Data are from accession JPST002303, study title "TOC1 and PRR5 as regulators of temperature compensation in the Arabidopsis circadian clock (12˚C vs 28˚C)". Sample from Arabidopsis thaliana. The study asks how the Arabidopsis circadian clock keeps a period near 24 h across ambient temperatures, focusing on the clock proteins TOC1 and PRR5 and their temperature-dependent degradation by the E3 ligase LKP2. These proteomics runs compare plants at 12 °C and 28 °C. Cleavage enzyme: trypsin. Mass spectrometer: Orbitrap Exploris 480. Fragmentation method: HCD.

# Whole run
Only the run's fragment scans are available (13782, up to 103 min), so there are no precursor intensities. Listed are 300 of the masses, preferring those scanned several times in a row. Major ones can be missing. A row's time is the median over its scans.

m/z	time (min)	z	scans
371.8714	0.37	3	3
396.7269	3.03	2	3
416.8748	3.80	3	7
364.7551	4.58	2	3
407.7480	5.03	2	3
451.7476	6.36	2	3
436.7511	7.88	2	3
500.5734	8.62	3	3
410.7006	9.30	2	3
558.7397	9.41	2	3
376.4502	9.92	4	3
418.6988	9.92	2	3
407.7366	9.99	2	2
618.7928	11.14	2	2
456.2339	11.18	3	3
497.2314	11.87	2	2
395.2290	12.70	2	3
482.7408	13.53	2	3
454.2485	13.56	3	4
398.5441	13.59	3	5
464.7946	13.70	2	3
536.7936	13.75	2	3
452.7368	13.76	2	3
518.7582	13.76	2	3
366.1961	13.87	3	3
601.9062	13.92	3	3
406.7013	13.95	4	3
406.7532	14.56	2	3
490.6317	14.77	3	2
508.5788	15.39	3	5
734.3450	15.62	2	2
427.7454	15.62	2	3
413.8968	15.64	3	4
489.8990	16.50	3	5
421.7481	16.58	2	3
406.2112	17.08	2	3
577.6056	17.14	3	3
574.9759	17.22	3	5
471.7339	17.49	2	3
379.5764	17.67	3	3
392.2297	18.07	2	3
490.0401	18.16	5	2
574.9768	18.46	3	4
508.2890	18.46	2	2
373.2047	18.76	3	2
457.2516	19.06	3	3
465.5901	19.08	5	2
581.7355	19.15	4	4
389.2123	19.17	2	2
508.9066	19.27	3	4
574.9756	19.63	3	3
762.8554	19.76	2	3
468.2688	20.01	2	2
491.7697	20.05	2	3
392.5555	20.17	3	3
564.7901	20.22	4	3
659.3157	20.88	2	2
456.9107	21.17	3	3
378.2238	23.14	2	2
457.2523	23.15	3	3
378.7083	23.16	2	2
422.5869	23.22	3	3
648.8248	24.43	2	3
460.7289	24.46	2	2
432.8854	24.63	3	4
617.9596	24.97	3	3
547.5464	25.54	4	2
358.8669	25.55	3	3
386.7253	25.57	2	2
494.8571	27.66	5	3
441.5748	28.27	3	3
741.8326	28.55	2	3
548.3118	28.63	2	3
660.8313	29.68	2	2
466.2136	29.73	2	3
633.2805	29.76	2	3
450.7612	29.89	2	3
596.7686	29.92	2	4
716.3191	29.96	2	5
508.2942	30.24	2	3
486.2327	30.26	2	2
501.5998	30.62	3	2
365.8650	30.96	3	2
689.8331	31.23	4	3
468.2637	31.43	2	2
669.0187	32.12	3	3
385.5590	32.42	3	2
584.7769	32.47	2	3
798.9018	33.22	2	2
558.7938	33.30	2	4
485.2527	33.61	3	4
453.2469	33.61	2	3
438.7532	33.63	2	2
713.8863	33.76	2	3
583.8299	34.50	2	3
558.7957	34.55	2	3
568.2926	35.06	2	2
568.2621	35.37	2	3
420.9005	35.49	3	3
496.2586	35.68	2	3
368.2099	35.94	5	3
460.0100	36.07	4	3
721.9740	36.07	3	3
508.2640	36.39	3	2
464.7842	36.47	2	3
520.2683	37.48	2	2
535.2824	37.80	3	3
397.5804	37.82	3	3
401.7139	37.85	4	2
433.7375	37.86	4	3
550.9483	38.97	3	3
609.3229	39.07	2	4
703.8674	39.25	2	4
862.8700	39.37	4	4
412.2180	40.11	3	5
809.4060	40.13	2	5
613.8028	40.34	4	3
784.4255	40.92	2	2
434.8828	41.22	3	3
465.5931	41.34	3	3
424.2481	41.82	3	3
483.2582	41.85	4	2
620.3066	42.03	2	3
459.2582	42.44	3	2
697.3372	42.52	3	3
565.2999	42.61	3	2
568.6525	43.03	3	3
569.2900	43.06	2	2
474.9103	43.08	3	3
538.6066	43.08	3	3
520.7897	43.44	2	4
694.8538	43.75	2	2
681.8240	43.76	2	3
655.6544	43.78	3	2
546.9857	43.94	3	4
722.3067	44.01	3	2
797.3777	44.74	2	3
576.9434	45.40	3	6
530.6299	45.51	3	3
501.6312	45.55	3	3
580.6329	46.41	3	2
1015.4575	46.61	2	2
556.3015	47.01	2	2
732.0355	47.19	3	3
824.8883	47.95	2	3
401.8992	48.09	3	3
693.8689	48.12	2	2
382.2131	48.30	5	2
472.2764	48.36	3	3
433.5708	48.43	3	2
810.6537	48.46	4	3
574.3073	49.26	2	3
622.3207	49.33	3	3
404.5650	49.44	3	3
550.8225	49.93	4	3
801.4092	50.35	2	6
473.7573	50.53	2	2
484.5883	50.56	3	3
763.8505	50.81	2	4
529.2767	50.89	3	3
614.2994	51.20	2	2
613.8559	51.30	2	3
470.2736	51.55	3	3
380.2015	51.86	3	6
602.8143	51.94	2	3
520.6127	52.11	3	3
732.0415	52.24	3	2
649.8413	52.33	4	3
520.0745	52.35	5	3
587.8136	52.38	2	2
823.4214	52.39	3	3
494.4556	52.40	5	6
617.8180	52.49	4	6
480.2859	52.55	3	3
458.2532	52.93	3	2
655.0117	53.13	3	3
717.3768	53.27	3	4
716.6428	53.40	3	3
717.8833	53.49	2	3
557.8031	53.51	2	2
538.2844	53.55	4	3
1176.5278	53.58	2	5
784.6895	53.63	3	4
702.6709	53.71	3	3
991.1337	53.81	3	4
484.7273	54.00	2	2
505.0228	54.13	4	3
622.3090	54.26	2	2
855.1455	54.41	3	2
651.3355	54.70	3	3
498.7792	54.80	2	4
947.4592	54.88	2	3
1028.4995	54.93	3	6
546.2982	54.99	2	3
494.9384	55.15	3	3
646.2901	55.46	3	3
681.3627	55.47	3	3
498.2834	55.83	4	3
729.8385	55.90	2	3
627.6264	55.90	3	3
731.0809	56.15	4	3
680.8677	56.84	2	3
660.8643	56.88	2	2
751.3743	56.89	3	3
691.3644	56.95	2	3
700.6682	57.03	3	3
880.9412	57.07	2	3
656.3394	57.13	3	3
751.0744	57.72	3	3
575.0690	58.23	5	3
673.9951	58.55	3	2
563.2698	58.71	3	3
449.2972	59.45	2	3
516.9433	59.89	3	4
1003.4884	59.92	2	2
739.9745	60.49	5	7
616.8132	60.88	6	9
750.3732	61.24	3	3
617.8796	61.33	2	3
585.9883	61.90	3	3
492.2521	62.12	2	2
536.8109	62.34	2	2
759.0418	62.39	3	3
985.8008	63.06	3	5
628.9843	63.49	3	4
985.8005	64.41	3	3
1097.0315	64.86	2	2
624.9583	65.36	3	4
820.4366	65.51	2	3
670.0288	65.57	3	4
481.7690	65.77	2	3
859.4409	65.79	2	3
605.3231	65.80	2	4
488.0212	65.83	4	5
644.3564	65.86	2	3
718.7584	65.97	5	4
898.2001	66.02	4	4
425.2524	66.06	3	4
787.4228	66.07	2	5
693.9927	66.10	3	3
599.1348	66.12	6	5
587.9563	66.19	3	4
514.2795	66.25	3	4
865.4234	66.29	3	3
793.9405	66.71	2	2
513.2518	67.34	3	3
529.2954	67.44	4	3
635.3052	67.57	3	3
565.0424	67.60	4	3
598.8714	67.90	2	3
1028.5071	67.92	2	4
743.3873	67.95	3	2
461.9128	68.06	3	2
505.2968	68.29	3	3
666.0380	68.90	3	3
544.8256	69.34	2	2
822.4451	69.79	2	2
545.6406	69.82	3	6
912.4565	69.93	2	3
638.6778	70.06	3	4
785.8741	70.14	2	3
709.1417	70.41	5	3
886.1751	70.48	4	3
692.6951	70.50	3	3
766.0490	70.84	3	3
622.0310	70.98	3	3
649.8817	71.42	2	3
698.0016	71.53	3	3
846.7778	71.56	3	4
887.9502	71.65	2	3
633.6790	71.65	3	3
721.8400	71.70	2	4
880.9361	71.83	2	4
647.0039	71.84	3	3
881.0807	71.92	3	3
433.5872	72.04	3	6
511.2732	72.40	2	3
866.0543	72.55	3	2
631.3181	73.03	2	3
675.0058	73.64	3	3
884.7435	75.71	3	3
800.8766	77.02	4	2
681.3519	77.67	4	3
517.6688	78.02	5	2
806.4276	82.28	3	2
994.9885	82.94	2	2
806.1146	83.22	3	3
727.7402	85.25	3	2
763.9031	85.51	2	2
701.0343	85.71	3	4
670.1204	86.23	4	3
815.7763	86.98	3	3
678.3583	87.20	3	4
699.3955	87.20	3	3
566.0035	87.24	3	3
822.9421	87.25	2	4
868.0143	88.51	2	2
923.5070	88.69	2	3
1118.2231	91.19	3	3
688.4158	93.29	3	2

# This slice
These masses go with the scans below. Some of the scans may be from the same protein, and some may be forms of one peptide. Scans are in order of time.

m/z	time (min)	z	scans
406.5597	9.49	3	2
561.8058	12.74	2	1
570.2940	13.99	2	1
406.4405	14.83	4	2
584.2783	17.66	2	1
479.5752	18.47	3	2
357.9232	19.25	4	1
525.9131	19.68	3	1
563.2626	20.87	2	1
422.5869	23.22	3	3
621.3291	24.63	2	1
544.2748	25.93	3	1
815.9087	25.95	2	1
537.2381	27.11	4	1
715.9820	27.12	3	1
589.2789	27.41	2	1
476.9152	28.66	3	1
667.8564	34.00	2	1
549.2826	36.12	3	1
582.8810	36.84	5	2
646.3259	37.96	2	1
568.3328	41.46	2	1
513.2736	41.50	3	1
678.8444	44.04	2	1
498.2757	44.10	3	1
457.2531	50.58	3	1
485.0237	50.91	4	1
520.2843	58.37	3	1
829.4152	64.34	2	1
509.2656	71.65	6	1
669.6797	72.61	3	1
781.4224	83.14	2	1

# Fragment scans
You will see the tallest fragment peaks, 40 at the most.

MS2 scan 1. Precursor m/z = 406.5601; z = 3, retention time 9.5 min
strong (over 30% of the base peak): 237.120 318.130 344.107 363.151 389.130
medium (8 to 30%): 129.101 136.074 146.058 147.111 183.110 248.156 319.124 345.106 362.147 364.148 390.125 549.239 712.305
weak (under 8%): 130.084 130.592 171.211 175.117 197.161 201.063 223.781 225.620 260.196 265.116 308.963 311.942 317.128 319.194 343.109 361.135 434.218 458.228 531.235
ID: unassigned

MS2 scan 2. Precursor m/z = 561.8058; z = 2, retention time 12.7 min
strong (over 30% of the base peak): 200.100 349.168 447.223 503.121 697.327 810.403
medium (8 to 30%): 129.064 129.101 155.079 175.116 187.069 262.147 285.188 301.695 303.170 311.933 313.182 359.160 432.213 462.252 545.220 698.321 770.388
ID: GAALLHQEGAR
Confidence: almost certain, 99%
Other candidates: none in contention
Protein: Ribose-phosphate pyrophosphokinase 5, chloroplastic (PRS5, O64888) (or a close relative)
Annotated peaks:
ion	m/z
b(2)+	129.064
y(1)+	175.116
int(EG)	187.069
b(3)+	200.100
a(4)+	285.188
y(3)+	303.170
b(4)+	313.182
y(6)++	349.168
y(4)+	432.213
y(8)++	462.252
y(6)+	697.327
y(7)+	810.403

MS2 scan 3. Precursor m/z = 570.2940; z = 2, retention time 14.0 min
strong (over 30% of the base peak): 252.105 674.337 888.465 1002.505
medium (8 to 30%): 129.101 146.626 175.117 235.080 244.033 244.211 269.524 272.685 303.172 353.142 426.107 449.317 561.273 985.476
ID: HNTLLEEQR
Confidence: almost certain, 99%
Other candidates: none in contention
Protein: GYF domain-containing protein (At1g27430, F4HSW8)
Annotated peaks:
ion	m/z
y(1)+	175.117
b(2)-NH3+	235.080
b(2)+	252.105
y(2)+	303.172
y(5)+	674.337
y(7)+	888.465
y(8)-NH3+	985.476
y(8)+	1002.505

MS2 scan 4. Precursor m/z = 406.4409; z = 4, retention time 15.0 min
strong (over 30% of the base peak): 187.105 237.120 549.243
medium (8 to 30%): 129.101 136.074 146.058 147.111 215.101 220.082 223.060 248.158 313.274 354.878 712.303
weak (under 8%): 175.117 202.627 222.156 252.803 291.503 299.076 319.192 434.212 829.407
ID: no reliable match

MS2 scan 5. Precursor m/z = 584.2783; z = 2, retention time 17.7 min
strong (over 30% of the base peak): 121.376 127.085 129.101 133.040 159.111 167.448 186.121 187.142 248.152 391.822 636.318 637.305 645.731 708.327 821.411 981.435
ID: SVC[Carbamidomethyl]IAC[Carbamidomethyl]QTTK
Confidence: highly likely, 90%
Other candidates: none in contention
Protein: Transcription regulator (NOT1, F4HVV6)
Annotated peaks:
ion	m/z
y(1)-H2O+	129.101
a(2)+	159.111
y(5)+	637.305
y(6)+	708.327
y(7)+	821.411
y(8)+	981.435

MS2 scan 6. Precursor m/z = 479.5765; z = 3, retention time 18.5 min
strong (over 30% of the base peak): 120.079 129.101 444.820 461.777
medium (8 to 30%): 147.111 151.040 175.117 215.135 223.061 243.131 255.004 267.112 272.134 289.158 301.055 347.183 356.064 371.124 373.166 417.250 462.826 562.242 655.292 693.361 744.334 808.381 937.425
ID: KLEEEDFEKNR
Confidence: highly likely, 90%
Other candidates: none in contention
Protein: UDP-N-acetylmuramoyl-L-alanyl-D-glutamate--2,6-diaminopimelate ligase MurE homolog, chloroplastic (MURE, F4I3P9)
Annotated peaks:
ion	m/z
immonium F	120.079
y(1)+	175.117
y(2)-NH3+	272.134
y(2)+	289.158
y(5)++	347.183
y(3)+	417.250
y(5)+	693.361
b(6)+	744.334
y(6)+	808.381
y(7)+	937.425

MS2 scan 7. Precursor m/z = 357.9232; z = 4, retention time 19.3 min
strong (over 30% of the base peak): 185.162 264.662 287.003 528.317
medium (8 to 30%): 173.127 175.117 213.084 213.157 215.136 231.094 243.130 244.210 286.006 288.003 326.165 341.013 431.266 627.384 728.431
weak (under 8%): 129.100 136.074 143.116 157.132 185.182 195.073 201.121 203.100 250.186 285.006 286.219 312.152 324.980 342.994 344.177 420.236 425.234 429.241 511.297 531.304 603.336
ID: unassigned

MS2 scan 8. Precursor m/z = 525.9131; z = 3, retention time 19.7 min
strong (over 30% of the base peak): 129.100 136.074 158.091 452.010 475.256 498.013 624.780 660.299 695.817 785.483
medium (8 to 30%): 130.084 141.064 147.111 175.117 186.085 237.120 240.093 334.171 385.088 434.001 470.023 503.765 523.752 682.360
ID: NAAASDRWNDVNSR
Confidence: highly likely, 90%
Other candidates: none in contention
Protein: GYF domain-containing protein (At1g27430, F4HSW8)
Annotated peaks:
ion	m/z
a(2)+	158.091
y(1)+	175.117
b(2)+	186.085
b(3)-NH3+	240.093
y(4)+	475.256
y(8)++	523.752
y(10)++	624.780
y(11)++	660.299
y(12)++	695.817

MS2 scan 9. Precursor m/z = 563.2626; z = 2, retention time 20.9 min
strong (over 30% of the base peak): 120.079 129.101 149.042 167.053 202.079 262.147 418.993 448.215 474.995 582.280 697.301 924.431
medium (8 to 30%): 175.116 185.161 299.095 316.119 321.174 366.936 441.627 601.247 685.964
ID: SNNLDGGFSSK
Confidence: almost certain, 99%
Other candidates: none in contention
Protein: Protein OBERON 3 (OBE3, Q94B71)
Annotated peaks:
ion	m/z
immonium F	120.079
y(1)-H2O+	129.101
b(2)+	202.079
b(3)-NH3+	299.095
b(3)+	316.119
y(3)+	321.174
y(6)+	582.280
b(6)+	601.247
y(7)+	697.301
y(9)+	924.431

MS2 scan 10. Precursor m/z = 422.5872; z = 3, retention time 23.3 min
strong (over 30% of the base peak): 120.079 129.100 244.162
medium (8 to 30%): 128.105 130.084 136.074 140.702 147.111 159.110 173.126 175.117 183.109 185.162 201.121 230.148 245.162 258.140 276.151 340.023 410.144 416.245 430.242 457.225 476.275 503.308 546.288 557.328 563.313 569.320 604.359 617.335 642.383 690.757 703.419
ID: KSVTFVTKVEK
Confidence: almost certain, 99%
Other candidates: none in contention
Protein: Nitrilase 1 (NIT1, P32961)
Annotated peaks:
ion	m/z
immonium F	120.079
y(1)-H2O+	129.100
y(1)-NH3+	130.084
y(1)+	147.111
y(2)-H2O+	258.140
y(2)+	276.151
b(4)+	416.245
y(8)++	476.275
y(4)+	503.308
b(5)-NH3+	546.288
b(5)+	563.313
y(10)++	569.320
y(5)+	604.359
y(6)+	703.419

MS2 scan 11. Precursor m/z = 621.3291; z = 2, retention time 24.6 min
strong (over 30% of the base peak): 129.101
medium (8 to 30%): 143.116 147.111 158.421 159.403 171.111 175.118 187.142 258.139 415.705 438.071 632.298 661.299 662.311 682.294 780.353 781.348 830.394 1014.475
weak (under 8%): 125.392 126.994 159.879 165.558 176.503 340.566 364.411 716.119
ID: no reliable match

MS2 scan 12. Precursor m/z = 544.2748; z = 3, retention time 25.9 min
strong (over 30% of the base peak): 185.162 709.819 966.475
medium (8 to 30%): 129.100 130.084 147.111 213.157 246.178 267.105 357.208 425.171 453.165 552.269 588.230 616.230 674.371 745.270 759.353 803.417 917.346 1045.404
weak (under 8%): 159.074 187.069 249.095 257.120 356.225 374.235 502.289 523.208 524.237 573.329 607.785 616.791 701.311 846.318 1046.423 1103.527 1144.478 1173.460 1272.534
ID: IVGEEHYETAQQVK
Confidence: almost certain, 99%
Other candidates: none in contention
Protein: ATP synthase subunit beta, chloroplastic (atpB, P19366)
Annotated peaks:
ion	m/z
y(1)-H2O+	129.100
y(1)-NH3+	130.084
y(1)+	147.111
int(GE-CO)	159.074
a(2)+	185.162
int(GE)	187.069
b(2)+	213.157
y(2)+	246.178
int(EH-H2O)	249.095
int(QQ)	257.120
int(EH)	267.105
y(3)-H2O+	356.225
y(3)-NH3+	357.208
y(3)+	374.235
int(GEEH)	453.165
y(4)+	502.289
y(9)++	552.269
y(5)+	573.329
y(10)-H2O++	607.785
y(10)++	616.791
y(6)+	674.371
y(12)-NH3++	701.311
y(12)++	709.819
y(13)++	759.353
y(7)+	803.417
y(8)+	966.475
y(9)+	1103.527

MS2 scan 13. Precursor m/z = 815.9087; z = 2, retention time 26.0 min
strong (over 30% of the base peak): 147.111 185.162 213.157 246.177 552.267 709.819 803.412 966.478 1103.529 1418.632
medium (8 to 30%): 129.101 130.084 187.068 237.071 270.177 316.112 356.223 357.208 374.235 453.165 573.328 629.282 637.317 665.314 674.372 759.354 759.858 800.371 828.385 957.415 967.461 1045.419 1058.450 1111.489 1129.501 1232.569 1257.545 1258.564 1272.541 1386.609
The same neutral mass as scan 12, in a different charge state and at about the same time. Recurring here: that scan's y(5)+, y(6)+, y(7)+, y(8)+, y(9)+, y(9)++, y(12)++ and y(13)++.
ID: IVGEEHYETAQQVK
Confidence: almost certain, 99%
Other candidates: none in contention
Protein: ATP synthase subunit beta, chloroplastic (atpB, P19366)
Annotated peaks:
ion	m/z
y(1)-H2O+	129.101
y(1)-NH3+	130.084
y(1)+	147.111
a(2)+	185.162
int(GE)	187.068
b(2)+	213.157
y(2)+	246.177
b(3)+	270.177
int(GEE)	316.112
y(3)-H2O+	356.223
y(3)-NH3+	357.208
y(3)+	374.235
int(GEEH)	453.165
y(9)++	552.267
y(5)+	573.328
b(11)++	629.282
a(6)+	637.317
b(6)+	665.314
y(6)+	674.372
y(12)++	709.819
y(13)++	759.354
y(13)++ M+1	759.858
y(7)+	803.412
b(7)+	828.385
b(8)+	957.415
y(8)+	966.478
b(9)+	1058.450
y(9)+	1103.529
b(10)-H2O+	1111.489
b(10)+	1129.501
y(10)+	1232.569
b(11)+	1257.545
y(12)+	1418.632

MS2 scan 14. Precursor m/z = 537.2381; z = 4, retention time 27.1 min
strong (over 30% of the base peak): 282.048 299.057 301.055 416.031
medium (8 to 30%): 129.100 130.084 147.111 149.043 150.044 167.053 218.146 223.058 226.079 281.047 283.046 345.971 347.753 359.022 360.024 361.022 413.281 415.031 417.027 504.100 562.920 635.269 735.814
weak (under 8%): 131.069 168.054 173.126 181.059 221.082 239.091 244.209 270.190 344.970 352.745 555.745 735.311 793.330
ID: ENTDFRGTDEEYRDAEAK
Confidence: about even, 60%
Other candidates: none in contention
Protein: UDP-N-acetylmuramoyl-L-alanyl-D-glutamate--2,6-diaminopimelate ligase MurE homolog, chloroplastic (MURE, F4I3P9), if the peptide is right
Annotated peaks:
ion	m/z
y(1)-NH3+	130.084
y(1)+	147.111
y(2)+	218.146
b(2)-H2O+	226.079
y(14)+++	562.920

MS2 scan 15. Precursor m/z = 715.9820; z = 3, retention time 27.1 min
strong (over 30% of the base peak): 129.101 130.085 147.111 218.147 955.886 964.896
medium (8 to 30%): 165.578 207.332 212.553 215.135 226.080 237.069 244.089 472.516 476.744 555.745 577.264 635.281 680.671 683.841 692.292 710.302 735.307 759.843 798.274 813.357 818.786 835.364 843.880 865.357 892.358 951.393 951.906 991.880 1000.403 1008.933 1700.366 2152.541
ID: ENTDFRGTDEEYRDAEAK
Confidence: highly likely, 90%
Other candidates: none in contention
Protein: UDP-N-acetylmuramoyl-L-alanyl-D-glutamate--2,6-diaminopimelate ligase MurE homolog, chloroplastic (MURE, F4I3P9)
Annotated peaks:
ion	m/z
y(1)-H2O+	129.101
y(1)-NH3+	130.085
y(1)+	147.111
y(2)+	218.147
b(2)-H2O+	226.080
b(2)+	244.089
y(9)++	555.745
y(12)++	692.292
prec-NH3+++	710.302
y(14)-NH3++	835.364
y(14)++	843.880
y(16)++	951.906
b(16)-H2O++	955.886
b(16)++	964.896
b(17)-NH3++	991.880
b(17)++	1000.403
y(17)++	1008.933

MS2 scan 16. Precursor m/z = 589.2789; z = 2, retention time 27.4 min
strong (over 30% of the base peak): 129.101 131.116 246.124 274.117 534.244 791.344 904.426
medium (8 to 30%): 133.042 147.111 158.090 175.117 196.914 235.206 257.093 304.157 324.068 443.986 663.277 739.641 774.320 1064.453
ID: LC[Carbamidomethyl]LQETEER
Confidence: almost certain, 99%
Other candidates: none in contention
Protein: Protein OBERON 3 (OBE3, Q94B71)
Annotated peaks:
ion	m/z
immonium C(cam)	133.042
y(1)-NH3+	158.090
y(1)+	175.117
a(2)+	246.124
b(2)+	274.117
y(2)+	304.157
y(4)+	534.244
y(6)-NH3+	774.320
y(6)+	791.344
y(7)+	904.426
y(8)+	1064.453

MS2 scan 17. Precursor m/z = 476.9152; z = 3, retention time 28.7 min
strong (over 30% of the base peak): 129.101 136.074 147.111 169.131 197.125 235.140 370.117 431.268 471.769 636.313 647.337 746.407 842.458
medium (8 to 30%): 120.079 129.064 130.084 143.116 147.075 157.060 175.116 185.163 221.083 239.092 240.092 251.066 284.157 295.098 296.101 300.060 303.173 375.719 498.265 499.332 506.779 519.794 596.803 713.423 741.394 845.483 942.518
ID: SSSEPVEDVVRPK
Confidence: highly likely, 90%
Other candidates: none in contention
Protein: Cytochrome B5-like protein (CB5LP, O22704)
Annotated peaks:
ion	m/z
y(1)-H2O+	129.101
y(1)-NH3+	130.084
a(2)+	147.075
y(1)+	147.111
b(2)-H2O+	157.060
y(4)+	499.332
y(9)++	519.794
y(6)+	713.423
y(7)+	842.458

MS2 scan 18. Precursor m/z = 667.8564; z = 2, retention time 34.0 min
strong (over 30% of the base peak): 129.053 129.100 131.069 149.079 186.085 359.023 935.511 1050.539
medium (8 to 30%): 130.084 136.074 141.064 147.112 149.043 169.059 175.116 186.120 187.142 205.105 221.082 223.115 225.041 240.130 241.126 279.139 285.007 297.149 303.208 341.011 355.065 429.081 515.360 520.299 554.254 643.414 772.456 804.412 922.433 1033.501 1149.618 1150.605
ID: ANVDYEQIVRK
Confidence: almost certain, 99%
Other candidates: none in contention
Protein: S-adenosylmethionine synthase 4 (METK4, Q9LUT2)
Annotated peaks:
ion	m/z
y(1)-H2O+	129.100
y(1)-NH3+	130.084
immonium Y	136.074
y(1)+	147.112
b(2)-NH3+	169.059
b(2)+	186.085
y(2)+	303.208
y(4)+	515.360
y(5)+	643.414
y(6)+	772.456
y(7)+	935.511
y(8)-NH3+	1033.501
y(8)+	1050.539
y(9)+	1149.618

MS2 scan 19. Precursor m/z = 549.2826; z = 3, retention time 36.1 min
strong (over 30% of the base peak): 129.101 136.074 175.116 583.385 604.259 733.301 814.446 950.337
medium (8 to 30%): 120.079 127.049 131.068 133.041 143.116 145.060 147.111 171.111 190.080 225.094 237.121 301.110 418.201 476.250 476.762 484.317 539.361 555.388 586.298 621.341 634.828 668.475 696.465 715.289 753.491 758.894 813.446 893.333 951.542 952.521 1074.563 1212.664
ID: RIITVIGC[Carbamidomethyl]EGENER
Confidence: almost certain, 99%
Other candidates: none in contention
Protein: UDP-N-acetylmuramoyl-L-alanyl-D-glutamate--2,6-diaminopimelate ligase MurE homolog, chloroplastic (MURE, F4I3P9)
Annotated peaks:
ion	m/z
immonium C(cam)	133.041
y(1)+	175.116
int(GEN)	301.110
y(3)+	418.201
b(4)+	484.317
a(5)+	555.388
b(5)+	583.385
y(5)+	604.259
a(6)+	668.475
b(6)+	696.465
y(6)-H2O+	715.289
y(6)+	733.301
b(7)+	753.491
y(7)+	893.333

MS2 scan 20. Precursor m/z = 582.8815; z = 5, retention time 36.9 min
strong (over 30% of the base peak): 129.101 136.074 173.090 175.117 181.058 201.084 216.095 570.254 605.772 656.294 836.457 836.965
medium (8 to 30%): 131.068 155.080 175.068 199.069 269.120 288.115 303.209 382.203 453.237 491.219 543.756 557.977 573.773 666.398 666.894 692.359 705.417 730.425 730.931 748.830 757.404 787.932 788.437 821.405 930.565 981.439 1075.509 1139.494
ID: SQAETGEIKGHYLNATAGTC[Carbamidomethyl]EEM[Oxidation]IKR
Confidence: about even, 45%
Other candidates: SQAETGEIKGHYLNATAGTC[Carbamidomethyl]EEM[Oxidation]LKR (about even, 45%)
Protein: Ribulose bisphosphate carboxylase large chain (rbcL, O03042)
Annotated peaks under the best match:
ion	m/z
immonium Y	136.074
y(1)+	175.117
b(2)-NH3+	199.069
b(2)+	216.095
b(3)-H2O+	269.120
int(ETG)	288.115
y(2)+	303.209
y(7)++	491.219
y(9)++	570.254
y(10)-CH4SO++	573.773
y(10)++	605.772
y(11)++	656.294
y(5)+	692.359
y(13)++	748.830
y(6)-CH4SO+	757.404
y(6)+	821.405
y(7)+	981.439
y(9)-CH4SO+	1075.509
y(9)+	1139.494

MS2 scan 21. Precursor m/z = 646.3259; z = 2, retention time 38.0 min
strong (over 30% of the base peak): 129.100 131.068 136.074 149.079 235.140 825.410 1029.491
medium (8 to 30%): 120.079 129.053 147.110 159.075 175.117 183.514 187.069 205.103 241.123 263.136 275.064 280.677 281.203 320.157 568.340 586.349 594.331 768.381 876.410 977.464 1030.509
ID: YVGFGSSPGPAPR
Confidence: highly likely, 90%
Other candidates: none in contention
Protein: ADP-ribosylation factor GTPase-activating protein AGD7 (AGD7, O80925)
Annotated peaks:
ion	m/z
immonium F	120.079
immonium Y	136.074
y(1)+	175.117
a(2)+	235.140
b(2)+	263.136
b(3)+	320.157
y(6)+	594.331
y(8)+	768.381
y(9)+	825.410
y(11)+	1029.491

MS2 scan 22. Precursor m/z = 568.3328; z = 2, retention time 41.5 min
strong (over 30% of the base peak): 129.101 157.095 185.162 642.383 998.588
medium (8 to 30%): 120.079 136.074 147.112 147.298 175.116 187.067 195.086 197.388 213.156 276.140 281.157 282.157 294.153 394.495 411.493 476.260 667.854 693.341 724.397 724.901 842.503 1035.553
ID: HGVSIPTVAVR
Confidence: almost certain, 99%
Other candidates: none in contention
Protein: hypothetical protein (AT9943_LOCUS7852, A0A7G2EEC1)
Annotated peaks:
ion	m/z
y(1)+	175.116
b(2)+	195.086
b(3)-H2O+	276.140
b(3)+	294.153
b(5)-H2O+	476.260
y(6)+	642.383
y(8)+	842.503
y(10)+	998.588

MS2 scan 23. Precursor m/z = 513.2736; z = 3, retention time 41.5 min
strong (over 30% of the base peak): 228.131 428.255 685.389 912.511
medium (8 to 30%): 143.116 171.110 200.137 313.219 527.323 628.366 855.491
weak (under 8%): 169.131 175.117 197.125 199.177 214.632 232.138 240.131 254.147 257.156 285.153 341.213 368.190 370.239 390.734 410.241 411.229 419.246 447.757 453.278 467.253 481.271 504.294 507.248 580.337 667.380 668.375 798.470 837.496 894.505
ID: M[Oxidation]GLKC[Carbamidomethyl]KNYVPVGR
Confidence: highly likely, 90%
Other candidates: none in contention
Protein: Uncharacterized CRM domain-containing protein At3g25440, chloroplastic (At3g25440, Q67XL4)
Annotated peaks:
ion	m/z
y(1)+	175.117
y(4)++	214.632
y(2)+	232.138
b(3)-CH4SO+	254.147
y(4)-NH3+	411.229
y(4)+	428.255
y(5)+	527.323

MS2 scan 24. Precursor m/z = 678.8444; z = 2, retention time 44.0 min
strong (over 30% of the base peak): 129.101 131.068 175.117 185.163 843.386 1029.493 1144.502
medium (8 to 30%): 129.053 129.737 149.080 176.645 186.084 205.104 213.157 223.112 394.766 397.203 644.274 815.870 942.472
ID: VIDSVYYENVR
Confidence: almost certain, 99%
Other candidates: none in contention
Protein: Paired amphipathic helix protein Sin3-like 1 (SNL1, Q9SRH9)
Annotated peaks:
ion	m/z
y(1)+	175.117
a(2)+	185.163
b(2)+	213.157
b(4)-H2O+	397.203
y(6)+	843.386
y(7)+	942.472
y(8)+	1029.493
y(9)+	1144.502

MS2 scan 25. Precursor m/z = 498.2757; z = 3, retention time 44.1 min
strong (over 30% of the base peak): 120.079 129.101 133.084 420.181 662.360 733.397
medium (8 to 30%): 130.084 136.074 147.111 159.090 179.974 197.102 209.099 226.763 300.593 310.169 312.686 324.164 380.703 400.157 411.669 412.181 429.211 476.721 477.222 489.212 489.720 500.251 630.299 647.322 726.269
ID: KYHAFLASESVIK
Confidence: highly likely, 90%
Other candidates: none in contention
Protein: Large ribosomal subunit protein uL1z (RPL10AA, Q8VZB9)
Annotated peaks:
ion	m/z
immonium F	120.079
y(1)-H2O+	129.101
y(1)-NH3+	130.084
immonium Y	136.074
y(1)+	147.111
int(HA)	209.099
b(5)++	324.164
b(6)++	380.703
b(3)+	429.211
b(4)+	500.251
b(5)-NH3+	630.299
b(5)+	647.322
y(6)+	662.360
y(7)+	733.397

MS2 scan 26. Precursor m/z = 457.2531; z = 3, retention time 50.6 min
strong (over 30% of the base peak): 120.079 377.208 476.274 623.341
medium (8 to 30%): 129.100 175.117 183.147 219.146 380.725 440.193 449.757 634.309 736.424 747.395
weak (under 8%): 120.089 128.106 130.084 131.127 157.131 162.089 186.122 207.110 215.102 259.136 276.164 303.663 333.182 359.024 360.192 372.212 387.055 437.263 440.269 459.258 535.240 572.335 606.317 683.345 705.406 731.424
ID: FSGKDVIFVTTR
Confidence: almost certain, 99%
Other candidates: none in contention
Protein: Small ribosomal subunit protein eS7x (RPS7C, Q8LD03)
Annotated peaks:
ion	m/z
immonium F	120.079
y(1)+	175.117
int(GK)	186.122
a(2)+	207.110
y(2)-NH3+	259.136
y(2)+	276.164
y(5)-NH3++	303.663
y(3)+	377.208
y(4)+	476.274
b(5)+	535.240
y(5)-NH3+	606.317
y(5)+	623.341
b(6)+	634.309
y(6)+	736.424
b(7)+	747.395

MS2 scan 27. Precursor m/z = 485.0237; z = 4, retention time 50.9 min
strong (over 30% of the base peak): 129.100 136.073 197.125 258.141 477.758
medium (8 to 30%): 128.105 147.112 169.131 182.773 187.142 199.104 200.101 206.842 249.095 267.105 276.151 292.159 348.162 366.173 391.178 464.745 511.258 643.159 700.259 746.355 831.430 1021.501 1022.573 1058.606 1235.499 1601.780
ID: EHVIKPVIPEKYLDEK
Confidence: highly likely, 90%
Other candidates: none in contention
Protein: S-adenosylmethionine synthase 4 (METK4, Q9LUT2) (or a close relative)
Annotated peaks:
ion	m/z
y(1)-H2O+	129.100
immonium Y	136.073
y(1)+	147.112
int(PV-CO)	169.131
int(PV)	197.125
b(2)-H2O+	249.095
y(2)-H2O+	258.141
b(2)+	267.105
y(2)+	276.151
int(KY)	292.159
b(3)-H2O+	348.162
b(3)+	366.173
y(3)+	391.178
y(8)++	511.258
y(8)+	1021.501

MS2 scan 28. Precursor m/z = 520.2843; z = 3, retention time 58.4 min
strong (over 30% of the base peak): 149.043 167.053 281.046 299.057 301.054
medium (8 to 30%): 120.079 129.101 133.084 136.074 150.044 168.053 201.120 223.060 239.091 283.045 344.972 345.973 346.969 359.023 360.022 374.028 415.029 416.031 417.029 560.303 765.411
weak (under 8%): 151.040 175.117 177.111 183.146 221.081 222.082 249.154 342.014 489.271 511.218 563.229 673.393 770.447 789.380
ID: EQDRFLPIANISR
Confidence: highly likely, 90%
Other candidates: none in contention
Protein: Nuclear transcription factor Y subunit B-8 (NFYB8, Q8VYK4) (or a close relative)
Annotated peaks:
ion	m/z
immonium F	120.079
y(1)+	175.117
y(4)+	489.271
b(4)-H2O+	511.218
y(5)+	560.303
y(6)+	673.393
y(7)+	770.447
b(6)+	789.380

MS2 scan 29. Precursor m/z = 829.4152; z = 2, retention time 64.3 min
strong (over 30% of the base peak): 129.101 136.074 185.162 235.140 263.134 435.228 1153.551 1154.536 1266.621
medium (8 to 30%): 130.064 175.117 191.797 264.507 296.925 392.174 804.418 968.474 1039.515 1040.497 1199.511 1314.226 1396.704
ID: YVELNAEYIQPYR
Confidence: almost certain, 99%
Other candidates: none in contention
Protein: Pyrophosphate--fructose 6-phosphate 1-phosphotransferase subunit beta 1 (PFP-BETA1, Q8W4M5)
Annotated peaks:
ion	m/z
immonium Y	136.074
y(1)+	175.117
a(2)+	235.140
b(2)+	263.134
b(3)+	392.174
y(3)+	435.228
y(7)+	968.474
y(8)+	1039.515
y(9)+	1153.551
y(10)+	1266.621

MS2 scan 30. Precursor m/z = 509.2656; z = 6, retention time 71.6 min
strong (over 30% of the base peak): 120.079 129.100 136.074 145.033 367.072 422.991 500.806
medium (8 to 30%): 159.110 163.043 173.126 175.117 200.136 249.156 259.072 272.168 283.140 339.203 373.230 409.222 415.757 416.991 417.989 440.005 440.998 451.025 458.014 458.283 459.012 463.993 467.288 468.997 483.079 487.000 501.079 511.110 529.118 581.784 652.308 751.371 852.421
ID: AKLYFDSVGHYSRPDVLHLTVNEHPR
Confidence: about even, 60%
Other candidates: none in contention
Protein: Nitrilase 1 (NIT1, P32961), if the peptide is right
Annotated peaks:
ion	m/z
immonium F	120.079
immonium Y	136.074
y(1)+	175.117
b(2)+	200.136
y(2)+	272.168
y(3)+	409.222
y(5)+	652.308
y(6)+	751.371
y(7)+	852.421

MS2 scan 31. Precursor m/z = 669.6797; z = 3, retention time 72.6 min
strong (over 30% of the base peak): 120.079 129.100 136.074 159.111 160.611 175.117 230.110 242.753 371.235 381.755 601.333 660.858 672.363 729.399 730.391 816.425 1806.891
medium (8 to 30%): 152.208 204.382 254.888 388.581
ID: TQVTIEYINESGAMVPVR
Confidence: highly likely, 90%
Other candidates: none in contention
Protein: S-adenosylmethionine synthase 4 (METK4, Q9LUT2)
Annotated peaks:
ion	m/z
immonium Y	136.074
y(1)+	175.117
b(2)+	230.110
y(3)+	371.235
y(5)+	601.333
y(7)+	729.399
y(8)+	816.425

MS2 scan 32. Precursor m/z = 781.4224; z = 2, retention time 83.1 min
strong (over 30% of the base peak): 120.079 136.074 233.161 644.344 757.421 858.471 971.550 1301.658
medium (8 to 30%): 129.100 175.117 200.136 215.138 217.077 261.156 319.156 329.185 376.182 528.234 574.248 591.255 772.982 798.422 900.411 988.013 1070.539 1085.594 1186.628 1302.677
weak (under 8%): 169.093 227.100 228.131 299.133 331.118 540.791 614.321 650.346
ID: FLDTNLTIPFAGPR
Confidence: almost certain, 99%
Other candidates: none in contention
Protein: hypothetical protein (AT9943_LOCUS7852, A0A7G2EEC1)
Annotated peaks:
ion	m/z
immonium F	120.079
y(1)+	175.117
int(NL-CO)	200.136
int(LT)	215.138
int(DT)	217.077
int(NL)	228.131
a(2)+	233.161
b(2)+	261.156
y(3)+	329.185
int(DTN)	331.118
b(3)+	376.182
b(5)-NH3+	574.248
y(6)+	644.344
y(7)+	757.421
y(8)+	858.471
y(9)+	971.550
y(10)+	1085.594
y(11)+	1186.628
y(12)+	1301.658

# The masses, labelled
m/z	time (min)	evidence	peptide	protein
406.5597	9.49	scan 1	unknown	-
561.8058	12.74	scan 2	GAALLHQEGAR	PRS5 (or a close relative)
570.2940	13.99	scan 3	HNTLLEEQR	GYF domain-containing protein (F4HSW8)
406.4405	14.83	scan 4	unknown	-
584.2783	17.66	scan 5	SVC[Carbamidomethyl]IAC[Carbamidomethyl]QTTK	NOT1
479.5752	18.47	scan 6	KLEEEDFEKNR	MURE
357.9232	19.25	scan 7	unknown	-
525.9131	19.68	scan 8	NAAASDRWNDVNSR	GYF domain-containing protein (F4HSW8)
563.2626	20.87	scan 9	SNNLDGGFSSK	OBE3
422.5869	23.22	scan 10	KSVTFVTKVEK	NIT1
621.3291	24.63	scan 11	unknown	-
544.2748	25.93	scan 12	IVGEEHYETAQQVK	atpB
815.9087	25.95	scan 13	IVGEEHYETAQQVK	atpB
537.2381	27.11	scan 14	ENTDFRGTDEEYRDAEAK (uncertain)	MURE, if the peptide is right
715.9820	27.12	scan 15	ENTDFRGTDEEYRDAEAK	MURE
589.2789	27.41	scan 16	LC[Carbamidomethyl]LQETEER	OBE3
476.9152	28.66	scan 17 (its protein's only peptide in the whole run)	SSSEPVEDVVRPK	CB5LP (rests on one peptide)
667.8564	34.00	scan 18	ANVDYEQIVRK	METK4
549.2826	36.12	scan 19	RIITVIGC[Carbamidomethyl]EGENER	MURE
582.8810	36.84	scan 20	SQAETGEIKGHYLNATAGTC[Carbamidomethyl]EEM[Oxidation]IKR (I or L uncertain)	rbcL
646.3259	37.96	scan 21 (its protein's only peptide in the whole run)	YVGFGSSPGPAPR	AGD7 (rests on one peptide)
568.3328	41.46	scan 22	HGVSIPTVAVR	hypothetical protein (A0A7G2EEC1)
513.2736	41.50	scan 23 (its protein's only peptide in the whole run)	M[Oxidation]GLKC[Carbamidomethyl]KNYVPVGR	At3g25440 (rests on one peptide)
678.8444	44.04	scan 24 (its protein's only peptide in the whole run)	VIDSVYYENVR	SNL1 (rests on one peptide)
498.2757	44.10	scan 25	KYHAFLASESVIK	RPL10AA
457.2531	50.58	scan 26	FSGKDVIFVTTR	RPS7C
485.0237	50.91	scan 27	EHVIKPVIPEKYLDEK	METK4 (or a close relative)
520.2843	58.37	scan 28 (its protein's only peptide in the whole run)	EQDRFLPIANISR	NFYB8 (or a close relative) (rests on one peptide)
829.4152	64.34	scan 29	YVELNAEYIQPYR	PFP-BETA1
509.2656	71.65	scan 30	AKLYFDSVGHYSRPDVLHLTVNEHPR (uncertain)	NIT1, if the peptide is right
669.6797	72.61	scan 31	TQVTIEYINESGAMVPVR	METK4
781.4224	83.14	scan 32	FLDTNLTIPFAGPR	hypothetical protein (A0A7G2EEC1)

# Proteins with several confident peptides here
- Scans 3 and 8: 2 peptides of GYF domain-containing protein (At1g27430, F4HSW8). These scans cover residues 129-142 and 971-979 of its 1492 residues.
- Scans 6, 15 and 19: 3 peptides of UDP-N-acetylmuramoyl-L-alanyl-D-glutamate--2,6-diaminopimelate ligase MurE homolog, chloroplastic (MURE, F4I3P9). These scans cover residues 84-94, 448-465 and 617-630 of its 772 residues. Scan 14 may belong here too.
- Scans 9 and 16: 2 peptides of Protein OBERON 3 (OBE3, Q94B71). These scans cover residues 51-61 and 681-689 of its 733 residues.
- Scans 18, 27 and 31: 3 peptides of S-adenosylmethionine synthase 4 (METK4, Q9LUT2). These scans cover residues 61-71, 170-187 and 212-227 of its 393 residues. 1 of the peptides could also come from a close relative.
- Scans 22 and 32: 2 peptides of hypothetical protein (AT9943_LOCUS7852, A0A7G2EEC1). These scans cover residues 259-272 and 308-318 of its 2252 residues.